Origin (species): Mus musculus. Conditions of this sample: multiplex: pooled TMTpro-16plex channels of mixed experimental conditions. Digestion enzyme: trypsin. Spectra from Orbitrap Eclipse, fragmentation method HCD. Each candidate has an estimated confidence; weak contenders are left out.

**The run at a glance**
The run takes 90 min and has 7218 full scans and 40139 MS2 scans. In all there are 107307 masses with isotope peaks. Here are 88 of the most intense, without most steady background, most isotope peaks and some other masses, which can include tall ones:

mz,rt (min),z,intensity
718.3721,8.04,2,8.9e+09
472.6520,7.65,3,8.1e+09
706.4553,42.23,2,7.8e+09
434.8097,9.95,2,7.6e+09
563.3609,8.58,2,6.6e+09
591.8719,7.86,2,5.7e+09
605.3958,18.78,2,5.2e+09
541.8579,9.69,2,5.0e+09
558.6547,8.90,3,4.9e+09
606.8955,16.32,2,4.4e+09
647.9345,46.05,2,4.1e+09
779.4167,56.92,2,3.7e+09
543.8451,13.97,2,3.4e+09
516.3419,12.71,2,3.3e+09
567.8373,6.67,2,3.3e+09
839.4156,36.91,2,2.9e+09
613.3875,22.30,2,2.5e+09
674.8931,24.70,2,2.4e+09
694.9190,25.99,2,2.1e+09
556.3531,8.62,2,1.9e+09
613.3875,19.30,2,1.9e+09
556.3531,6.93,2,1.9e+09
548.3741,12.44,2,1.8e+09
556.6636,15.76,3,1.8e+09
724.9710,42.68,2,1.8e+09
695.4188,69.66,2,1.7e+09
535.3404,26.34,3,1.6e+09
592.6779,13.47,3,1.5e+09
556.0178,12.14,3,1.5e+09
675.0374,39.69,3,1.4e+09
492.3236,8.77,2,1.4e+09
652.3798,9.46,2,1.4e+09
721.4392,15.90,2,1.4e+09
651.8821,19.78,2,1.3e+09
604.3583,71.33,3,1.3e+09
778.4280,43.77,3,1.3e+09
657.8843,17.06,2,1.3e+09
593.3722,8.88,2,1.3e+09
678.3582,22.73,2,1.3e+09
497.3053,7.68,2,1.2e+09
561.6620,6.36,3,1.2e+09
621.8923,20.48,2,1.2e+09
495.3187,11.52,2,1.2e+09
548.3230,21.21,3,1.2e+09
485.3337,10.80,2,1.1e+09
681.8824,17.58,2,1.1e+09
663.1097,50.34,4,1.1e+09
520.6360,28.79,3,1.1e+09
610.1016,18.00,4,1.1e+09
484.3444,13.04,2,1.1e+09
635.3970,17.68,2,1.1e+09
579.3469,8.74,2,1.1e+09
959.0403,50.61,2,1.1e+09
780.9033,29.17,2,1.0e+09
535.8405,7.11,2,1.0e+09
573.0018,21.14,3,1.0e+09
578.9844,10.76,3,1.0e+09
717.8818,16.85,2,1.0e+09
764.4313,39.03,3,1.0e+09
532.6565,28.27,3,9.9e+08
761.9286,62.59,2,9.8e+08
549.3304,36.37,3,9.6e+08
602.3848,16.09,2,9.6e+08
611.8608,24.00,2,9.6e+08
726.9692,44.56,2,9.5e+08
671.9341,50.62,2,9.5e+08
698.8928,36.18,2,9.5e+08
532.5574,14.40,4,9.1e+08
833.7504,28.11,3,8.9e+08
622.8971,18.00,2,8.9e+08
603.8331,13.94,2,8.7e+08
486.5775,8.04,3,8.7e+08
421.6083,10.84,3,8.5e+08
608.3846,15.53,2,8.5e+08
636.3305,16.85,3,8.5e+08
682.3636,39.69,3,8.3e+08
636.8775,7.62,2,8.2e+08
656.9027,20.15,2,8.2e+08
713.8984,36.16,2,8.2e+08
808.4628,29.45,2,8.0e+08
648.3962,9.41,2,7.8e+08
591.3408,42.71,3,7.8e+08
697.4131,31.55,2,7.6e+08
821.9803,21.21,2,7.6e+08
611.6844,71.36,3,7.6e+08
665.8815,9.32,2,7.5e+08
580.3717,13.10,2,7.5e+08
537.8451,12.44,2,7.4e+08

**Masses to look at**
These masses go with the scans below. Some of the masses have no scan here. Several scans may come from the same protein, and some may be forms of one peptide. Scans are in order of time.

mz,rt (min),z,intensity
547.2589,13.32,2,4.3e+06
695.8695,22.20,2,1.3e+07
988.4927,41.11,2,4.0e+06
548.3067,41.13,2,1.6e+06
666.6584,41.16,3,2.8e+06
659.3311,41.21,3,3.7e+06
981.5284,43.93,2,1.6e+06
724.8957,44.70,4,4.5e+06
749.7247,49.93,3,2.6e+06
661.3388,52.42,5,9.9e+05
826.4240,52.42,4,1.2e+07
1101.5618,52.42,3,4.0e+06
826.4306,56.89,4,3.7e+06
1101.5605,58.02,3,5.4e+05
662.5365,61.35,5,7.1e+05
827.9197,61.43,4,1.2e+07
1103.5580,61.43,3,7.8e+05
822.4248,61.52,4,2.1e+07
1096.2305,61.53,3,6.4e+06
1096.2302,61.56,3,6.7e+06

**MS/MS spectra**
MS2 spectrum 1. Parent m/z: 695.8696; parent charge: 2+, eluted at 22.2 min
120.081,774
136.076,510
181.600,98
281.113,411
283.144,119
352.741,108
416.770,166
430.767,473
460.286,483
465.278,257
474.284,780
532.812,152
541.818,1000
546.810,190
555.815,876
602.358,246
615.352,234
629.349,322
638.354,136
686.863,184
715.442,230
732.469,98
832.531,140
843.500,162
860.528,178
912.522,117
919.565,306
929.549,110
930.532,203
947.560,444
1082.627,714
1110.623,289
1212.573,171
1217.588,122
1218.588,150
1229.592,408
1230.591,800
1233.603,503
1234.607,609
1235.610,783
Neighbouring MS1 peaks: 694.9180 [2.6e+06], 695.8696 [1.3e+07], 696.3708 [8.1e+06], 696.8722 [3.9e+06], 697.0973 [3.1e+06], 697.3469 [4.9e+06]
Ion assignments: 281.113 y2 | 732.469 b4 | 860.528 b5 | 430.767 b5^2 | 947.560 b6 | 474.284 b6^2 | 1110.623 b7 | 555.815 b7^2 | 629.349 b8^2 | 602.358 b3-NH3 | 715.442 b4-NH3 | 843.500 b5-NH3 | 929.549 b6-H2O | 930.532 b6-NH3 | 465.278 b6-H2O^2 | 546.810 b7-H2O^2 | 832.531 a5 | 919.565 a6 | 1082.627 a7 | 686.863 p-H2O^2 | 120.081 F immonium | 136.076 Y immonium
Best candidate: [TMTpro]-RGTLQSYFD
Assignment confidence: 95%
Source protein: Glycine amidinotransferase, mitochondrial (Gatm, Q9D964)

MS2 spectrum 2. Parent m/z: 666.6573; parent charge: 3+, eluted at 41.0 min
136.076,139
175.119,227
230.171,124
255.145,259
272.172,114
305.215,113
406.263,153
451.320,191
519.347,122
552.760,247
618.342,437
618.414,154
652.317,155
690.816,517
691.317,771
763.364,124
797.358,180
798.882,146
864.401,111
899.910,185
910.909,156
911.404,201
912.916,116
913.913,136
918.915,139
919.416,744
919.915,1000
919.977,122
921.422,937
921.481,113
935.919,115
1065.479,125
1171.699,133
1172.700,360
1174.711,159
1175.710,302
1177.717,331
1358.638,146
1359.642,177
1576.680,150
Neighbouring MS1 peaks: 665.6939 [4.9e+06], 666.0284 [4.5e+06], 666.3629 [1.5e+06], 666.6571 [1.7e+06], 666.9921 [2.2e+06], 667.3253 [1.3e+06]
Ion assignments: 175.119 y1 | 272.172 y2 | 690.816 y12^2 | 406.263 b1 | 618.342 b3 | 255.145 y2-NH3 | 136.076 Y immonium | 305.215 tag ion | 691.317 y12^2 isotope
Best candidate: [TMTpro]-TPDFESTGLYSAMPR and a sodium ion in place of a proton (+21.982 Da), position not fixed by the fragments
Assignment confidence: 40%
Source protein: Glycine amidinotransferase, mitochondrial (Gatm, Q9D964), if the peptide is right

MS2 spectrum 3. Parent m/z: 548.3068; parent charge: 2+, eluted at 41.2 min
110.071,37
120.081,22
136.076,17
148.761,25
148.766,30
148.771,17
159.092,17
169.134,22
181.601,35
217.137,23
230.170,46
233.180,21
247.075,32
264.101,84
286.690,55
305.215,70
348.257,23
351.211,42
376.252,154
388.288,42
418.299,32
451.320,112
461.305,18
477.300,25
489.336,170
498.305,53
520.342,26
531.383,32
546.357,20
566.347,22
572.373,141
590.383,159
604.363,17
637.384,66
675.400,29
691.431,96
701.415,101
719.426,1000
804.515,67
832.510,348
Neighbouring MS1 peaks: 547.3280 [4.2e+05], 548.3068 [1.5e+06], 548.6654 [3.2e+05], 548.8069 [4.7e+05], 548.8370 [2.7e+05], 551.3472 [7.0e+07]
Ion assignments: 264.101 y2 | 376.252 b1 | 489.336 b2 | 590.383 b3 | 719.426 b4 | 832.510 b5 | 247.075 y2-NH3 | 572.373 b3-H2O | 701.415 b4-H2O | 348.257 a1 | 691.431 a4 | 804.515 a5 | 305.215 tag ion
Best candidate: [TMTpro]-ALTELMN
Assignment confidence: 95%
Source protein: Prostaglandin reductase 1 (Ptgr1, Q91YR9)

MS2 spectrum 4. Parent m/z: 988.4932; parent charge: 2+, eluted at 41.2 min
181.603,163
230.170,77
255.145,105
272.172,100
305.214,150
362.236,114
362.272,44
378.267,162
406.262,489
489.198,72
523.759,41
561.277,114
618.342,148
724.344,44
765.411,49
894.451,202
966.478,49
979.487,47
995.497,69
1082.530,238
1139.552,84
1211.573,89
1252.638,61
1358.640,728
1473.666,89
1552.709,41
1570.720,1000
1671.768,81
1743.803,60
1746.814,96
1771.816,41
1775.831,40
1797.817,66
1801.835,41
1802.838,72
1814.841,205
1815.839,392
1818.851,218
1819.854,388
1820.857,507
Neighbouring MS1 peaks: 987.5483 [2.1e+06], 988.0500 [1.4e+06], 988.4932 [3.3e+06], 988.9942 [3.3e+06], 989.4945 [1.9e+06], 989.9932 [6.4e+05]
Ion assignments: 272.172 y2 | 561.277 y5 | 724.344 y6 | 995.497 y9 | 1211.573 y11 | 1358.640 y12 | 1473.666 y13 | 1570.720 y14 | 406.262 b1 | 618.342 b3 | 765.411 b4 | 894.451 b5 | 1082.530 b7 | 1139.552 b8 | 1252.638 b9 | 255.145 y2-NH3 | 1552.709 y14-H2O | 378.267 a1 | 979.487 p-H2O^2 | 489.198 PDFE internal | 305.214 tag ion
Best candidate: [TMTpro]-TPDFESTGLYSAMPR
Assignment confidence: 99%
Source protein: Glycine amidinotransferase, mitochondrial (Gatm, Q9D964)

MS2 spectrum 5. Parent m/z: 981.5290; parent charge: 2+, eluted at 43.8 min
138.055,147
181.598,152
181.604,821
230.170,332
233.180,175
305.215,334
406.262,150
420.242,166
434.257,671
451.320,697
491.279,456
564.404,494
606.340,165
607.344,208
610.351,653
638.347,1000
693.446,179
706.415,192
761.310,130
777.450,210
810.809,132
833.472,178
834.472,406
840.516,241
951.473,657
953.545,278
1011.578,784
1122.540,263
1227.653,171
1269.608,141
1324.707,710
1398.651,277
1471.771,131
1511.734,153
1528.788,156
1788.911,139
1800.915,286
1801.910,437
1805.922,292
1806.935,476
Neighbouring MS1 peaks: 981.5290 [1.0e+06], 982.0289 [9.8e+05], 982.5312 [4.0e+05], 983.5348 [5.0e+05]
Ion assignments: 451.320 y1 | 564.404 y2 | 693.446 y3 | 840.516 y4 | 1011.578 y6 | 1227.653 y8 | 1324.707 y9 | 1471.771 y10 | 1528.788 y11 | 434.257 b1 | 491.279 b2 | 638.347 b3 | 951.473 b6 | 1122.540 b8 | 1269.608 b9 | 1398.651 b10 | 1511.734 b11 | 406.262 a1 | 610.351 a3 | 305.215 tag ion
Best candidate: [TMTpro]-EGFPTDGNFELK[TMTpro]
Assignment confidence: 99%
Source protein: Prostaglandin reductase 1 (Ptgr1, Q91YR9)

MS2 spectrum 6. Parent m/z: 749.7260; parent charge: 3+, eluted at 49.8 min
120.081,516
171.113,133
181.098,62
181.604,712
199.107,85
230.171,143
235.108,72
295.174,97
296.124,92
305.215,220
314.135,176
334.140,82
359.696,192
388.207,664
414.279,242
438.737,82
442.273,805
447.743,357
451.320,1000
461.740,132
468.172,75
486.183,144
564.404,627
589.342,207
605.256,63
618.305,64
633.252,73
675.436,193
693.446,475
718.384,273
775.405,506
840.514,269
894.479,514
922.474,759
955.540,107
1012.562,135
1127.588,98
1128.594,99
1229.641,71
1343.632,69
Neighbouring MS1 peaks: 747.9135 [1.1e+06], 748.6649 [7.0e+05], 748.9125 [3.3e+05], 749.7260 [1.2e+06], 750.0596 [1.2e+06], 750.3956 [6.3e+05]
Compared with scan 5, this peptide measures about 285.11 Da heavier. The peaks in common include that scan's y1, y2, y3 and y4.
Ion assignments: 451.320 y1 | 564.404 y2 | 693.446 y3 | 840.514 y4 | 955.540 y5 | 1012.562 y6 | 1127.588 y7 | 442.273 b1 | 589.342 b2 | 295.174 b2^2 | 718.384 b3 | 359.696 b3^2 | 775.405 b4 | 388.207 b4^2 | 922.474 b5 | 461.740 b5^2 | 618.305 b8^2 | 675.436 y3-H2O | 414.279 a1 | 894.479 a5 | 171.113 PT-CO internal | 181.098 PT-H2O internal | 199.107 PT internal | 296.124 PTD-H2O internal | 314.135 PTD internal | 334.140 FEG internal | 486.183 PTDGN[Deamidated] internal | 633.252 PTDGN[Deamidated]F internal | 120.081 F immonium | 305.215 tag ion | 1128.594 y7 isotope
Best candidate: [TMTpro]-HFEGFPTDGN[Deamidated]FELK[TMTpro]
Assignment confidence: 98%
Source protein: Prostaglandin reductase 1 (Ptgr1, Q91YR9)

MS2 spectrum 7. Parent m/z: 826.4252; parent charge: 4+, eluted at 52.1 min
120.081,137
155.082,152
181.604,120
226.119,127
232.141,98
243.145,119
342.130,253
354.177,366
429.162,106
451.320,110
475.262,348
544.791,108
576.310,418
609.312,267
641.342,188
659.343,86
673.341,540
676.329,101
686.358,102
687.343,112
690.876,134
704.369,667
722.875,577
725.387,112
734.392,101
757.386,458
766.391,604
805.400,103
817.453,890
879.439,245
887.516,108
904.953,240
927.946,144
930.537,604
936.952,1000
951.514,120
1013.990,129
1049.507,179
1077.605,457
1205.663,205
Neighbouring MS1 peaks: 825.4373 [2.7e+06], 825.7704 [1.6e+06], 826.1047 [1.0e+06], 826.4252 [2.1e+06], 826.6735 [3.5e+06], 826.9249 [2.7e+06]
Ion assignments: 232.141 y2 | 475.262 y5 | 576.310 y6 | 704.369 y7 | 817.453 y8 | 930.537 y9 | 1077.605 y10 | 1205.663 y11 | 951.514 b6 | 544.791 b7^2 | 609.312 b8^2 | 673.341 b9^2 | 722.875 b10^2 | 766.391 b11^2 | 879.439 b13^2 | 936.952 b14^2 | 1013.990 b16^2 | 1049.507 b17^2 | 686.358 y7-H2O | 687.343 y7-NH3 | 887.516 b6-CH4SO | 757.386 b11-H2O^2 | 927.946 b14-H2O^2 | 155.082 PG internal | 226.119 PGA internal | 342.130 PED internal | 354.177 PGAQ internal | 429.162 SPED internal | 120.081 F immonium
Best candidate: [TMTpro]-GLTM[Oxidation]LDHEQVSPEDPGAQFLIQTGSVGR
Assignment confidence: 99%
Source protein: SUMO-activating enzyme subunit 1 (Sae1, Q9R1T2)

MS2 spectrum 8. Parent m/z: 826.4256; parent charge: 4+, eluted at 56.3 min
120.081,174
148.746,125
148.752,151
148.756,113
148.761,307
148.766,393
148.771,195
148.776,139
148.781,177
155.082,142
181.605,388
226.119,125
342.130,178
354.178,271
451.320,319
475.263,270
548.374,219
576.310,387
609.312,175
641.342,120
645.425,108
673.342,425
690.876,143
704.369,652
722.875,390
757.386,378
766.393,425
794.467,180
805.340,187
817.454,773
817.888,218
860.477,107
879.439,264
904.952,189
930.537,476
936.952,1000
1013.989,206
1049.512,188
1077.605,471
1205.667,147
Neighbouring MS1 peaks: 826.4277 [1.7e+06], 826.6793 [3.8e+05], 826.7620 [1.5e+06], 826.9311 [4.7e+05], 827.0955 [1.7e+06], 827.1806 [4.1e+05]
The same precursor as scan 7, but 4 min later. Shared peaks include that scan's b17^2, y5, y6, y7, y8, y9, y10 and y11.
Ion assignments: 475.263 y5 | 576.310 y6 | 704.369 y7 | 817.454 y8 | 930.537 y9 | 1077.605 y10 | 1205.667 y11 | 609.312 b8^2 | 673.342 b9^2 | 722.875 b10^2 | 766.393 b11^2 | 879.439 b13^2 | 936.952 b14^2 | 1013.989 b16^2 | 1049.512 b17^2 | 757.386 b11-H2O^2 | 548.374 a3 | 155.082 PG internal | 226.119 PGA internal | 342.130 PED internal | 354.178 PGAQ internal | 120.081 F immonium
Best candidate: [TMTpro]-GLTM[Oxidation]LDHEQVSPEDPGAQFLIQTGSVGR
Assignment confidence: 99%
Source protein: SUMO-activating enzyme subunit 1 (Sae1, Q9R1T2)

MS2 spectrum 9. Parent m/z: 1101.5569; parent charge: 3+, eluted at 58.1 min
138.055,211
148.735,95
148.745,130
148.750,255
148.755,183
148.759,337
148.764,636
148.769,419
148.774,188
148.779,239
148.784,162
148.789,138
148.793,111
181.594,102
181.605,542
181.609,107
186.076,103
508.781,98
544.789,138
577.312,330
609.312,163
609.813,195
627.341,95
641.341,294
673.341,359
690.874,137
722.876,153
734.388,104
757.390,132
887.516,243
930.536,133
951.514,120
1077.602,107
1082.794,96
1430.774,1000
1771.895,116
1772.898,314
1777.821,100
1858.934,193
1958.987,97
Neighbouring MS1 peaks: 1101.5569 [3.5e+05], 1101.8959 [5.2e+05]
The same neutral mass as scan 7, at another charge, but 6 min later. Recurring here: scan 7's b6, b7^2, b8^2, b9^2, b10^2, y9 and y10.
Ion assignments: 930.536 y9 | 1077.602 y10 | 1430.774 y14 | 1771.895 y17 | 1858.934 y18 | 951.514 b6 | 544.789 b7^2 | 609.312 b8^2 | 673.341 b9^2 | 722.876 b10^2 | 887.516 b6-CH4SO | 757.390 b11-H2O^2 | 609.813 b8^2 isotope
Best candidate: [TMTpro]-GLTM[Oxidation]LDHEQVSPEDPGAQFLIQTGSVGR
Assignment confidence: 90%
Source protein: SUMO-activating enzyme subunit 1 (Sae1, Q9R1T2)

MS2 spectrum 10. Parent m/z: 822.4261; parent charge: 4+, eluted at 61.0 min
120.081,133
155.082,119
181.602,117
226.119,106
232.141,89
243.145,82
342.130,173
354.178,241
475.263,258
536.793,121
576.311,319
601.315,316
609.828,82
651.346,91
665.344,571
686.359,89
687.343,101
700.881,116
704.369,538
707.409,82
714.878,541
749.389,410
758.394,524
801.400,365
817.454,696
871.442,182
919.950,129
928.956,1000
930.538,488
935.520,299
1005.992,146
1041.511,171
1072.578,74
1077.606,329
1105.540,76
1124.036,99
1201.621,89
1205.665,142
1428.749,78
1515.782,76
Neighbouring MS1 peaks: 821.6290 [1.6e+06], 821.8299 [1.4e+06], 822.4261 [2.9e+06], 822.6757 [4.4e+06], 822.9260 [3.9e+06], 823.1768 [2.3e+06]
Relative to scan 9, this peptide measures about 15.97 Da lighter. The peaks in common include that scan's y9 and y10. Shifted by that mass, divided by the ion's charge: that scan's b6 to 935.520, b7^2 to 536.793, b8^2 to 601.315, b9^2 to 665.344, b10^2 to 714.878.
Ion assignments: 232.141 y2 | 475.263 y5 | 576.311 y6 | 704.369 y7 | 817.454 y8 | 930.538 y9 | 1077.606 y10 | 1205.665 y11 | 707.409 b4 | 935.520 b6 | 1072.578 b7 | 536.793 b7^2 | 1201.621 b8 | 601.315 b8^2 | 665.344 b9^2 | 1428.749 b10 | 714.878 b10^2 | 1515.782 b11 | 758.394 b11^2 | 871.442 b13^2 | 928.956 b14^2 | 1005.992 b16^2 | 1041.511 b17^2 | 1105.540 b18^2 | 686.359 y7-H2O | 687.343 y7-NH3 | 749.389 b11-H2O^2 | 919.950 b14-H2O^2 | 155.082 PG internal | 226.119 PGA internal | 342.130 PED internal | 354.178 PGAQ internal | 120.081 F immonium
Best candidate: [TMTpro]-GLTMLDHEQVSPEDPGAQFLIQTGSVGR
Assignment confidence: 99%
Source protein: SUMO-activating enzyme subunit 1 (Sae1, Q9R1T2)

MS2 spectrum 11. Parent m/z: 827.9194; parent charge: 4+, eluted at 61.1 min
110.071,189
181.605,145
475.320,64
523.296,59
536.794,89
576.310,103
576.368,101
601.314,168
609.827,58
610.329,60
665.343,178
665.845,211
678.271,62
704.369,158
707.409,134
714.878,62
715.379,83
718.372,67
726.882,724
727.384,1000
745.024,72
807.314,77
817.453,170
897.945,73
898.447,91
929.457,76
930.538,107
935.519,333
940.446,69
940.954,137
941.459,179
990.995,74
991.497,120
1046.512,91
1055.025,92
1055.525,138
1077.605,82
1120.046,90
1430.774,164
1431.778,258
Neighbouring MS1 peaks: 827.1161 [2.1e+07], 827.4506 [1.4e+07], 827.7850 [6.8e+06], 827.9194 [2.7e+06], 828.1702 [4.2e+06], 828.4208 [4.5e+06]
Relative to scan 10, this peptide measures about 21.97 Da heavier. Recurring here: that scan's b8^2, b9^2, b10^2, y6, y7, y8, y9 and y10.
Ion assignments: 576.310 y6 | 704.369 y7 | 817.453 y8 | 930.538 y9 | 1077.605 y10 | 1430.774 y14 | 940.954 y18^2 | 475.320 b2 | 576.368 b3 | 707.409 b4 | 935.519 b6 | 536.794 b7^2 | 601.314 b8^2 | 665.343 b9^2 | 714.878 b10^2 | 110.071 H immonium | 665.845 b9^2 isotope | 715.379 b10^2 isotope | 941.459 y18^2 isotope | 1431.778 y14 isotope
Best candidate: [TMTpro]-GLTMLDHEQVSPEDPGAQFLIQTGSVGR + a sodium ion in place of a proton (+21.982 Da) (site open)
Assignment confidence: 90%
Source protein: SUMO-activating enzyme subunit 1 (Sae1, Q9R1T2)

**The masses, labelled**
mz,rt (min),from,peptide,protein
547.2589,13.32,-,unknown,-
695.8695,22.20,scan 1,[TMTpro]-RGTLQSYFD,Gatm
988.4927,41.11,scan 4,[TMTpro]-TPDFESTGLYSAMPR,Gatm
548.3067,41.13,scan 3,[TMTpro]-ALTELMN,Ptgr1
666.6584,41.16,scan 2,"[TMTpro]-TPDFESTGLYSAMPR plus a sodium ion in place of a proton (+21.982 Da), site not determined (only a guess)","Gatm, if the peptide is right"
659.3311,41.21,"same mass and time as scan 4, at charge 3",[TMTpro]-TPDFESTGLYSAMPR,Gatm
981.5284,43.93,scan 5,[TMTpro]-EGFPTDGNFELK[TMTpro],Ptgr1
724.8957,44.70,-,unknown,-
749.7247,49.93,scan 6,[TMTpro]-HFEGFPTDGN[Deamidated]FELK[TMTpro],Ptgr1
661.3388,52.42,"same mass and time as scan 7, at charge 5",[TMTpro]-GLTM[Oxidation]LDHEQVSPEDPGAQFLIQTGSVGR,Sae1
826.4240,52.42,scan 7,[TMTpro]-GLTM[Oxidation]LDHEQVSPEDPGAQFLIQTGSVGR,Sae1
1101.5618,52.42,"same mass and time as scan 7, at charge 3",[TMTpro]-GLTM[Oxidation]LDHEQVSPEDPGAQFLIQTGSVGR,Sae1
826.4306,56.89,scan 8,[TMTpro]-GLTM[Oxidation]LDHEQVSPEDPGAQFLIQTGSVGR,Sae1
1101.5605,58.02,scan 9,[TMTpro]-GLTM[Oxidation]LDHEQVSPEDPGAQFLIQTGSVGR,Sae1
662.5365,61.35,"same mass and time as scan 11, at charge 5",[TMTpro]-GLTMLDHEQVSPEDPGAQFLIQTGSVGR with a sodium ion in place of a proton (+21.982 Da) (unlocalised),Sae1
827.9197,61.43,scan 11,[TMTpro]-GLTMLDHEQVSPEDPGAQFLIQTGSVGR with a sodium ion in place of a proton (+21.982 Da) (unlocalised),Sae1
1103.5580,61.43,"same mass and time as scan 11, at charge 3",[TMTpro]-GLTMLDHEQVSPEDPGAQFLIQTGSVGR with a sodium ion in place of a proton (+21.982 Da) (unlocalised),Sae1
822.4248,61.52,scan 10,[TMTpro]-GLTMLDHEQVSPEDPGAQFLIQTGSVGR,Sae1
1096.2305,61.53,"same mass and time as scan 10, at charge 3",[TMTpro]-GLTMLDHEQVSPEDPGAQFLIQTGSVGR,Sae1
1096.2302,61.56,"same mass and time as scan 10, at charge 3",[TMTpro]-GLTMLDHEQVSPEDPGAQFLIQTGSVGR,Sae1

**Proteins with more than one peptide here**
- Scans 1 and 4: 2 peptides of Glycine amidinotransferase, mitochondrial (Gatm, Q9D964). These scans cover residues 155-169 and 415-423 of its 423 residues. Scan 2 may belong here too.
- Scans 3, 5 and 6: 3 peptides of Prostaglandin reductase 1 (Ptgr1, Q91YR9). These scans cover residues 12-25 and 283-289 of its 329 residues.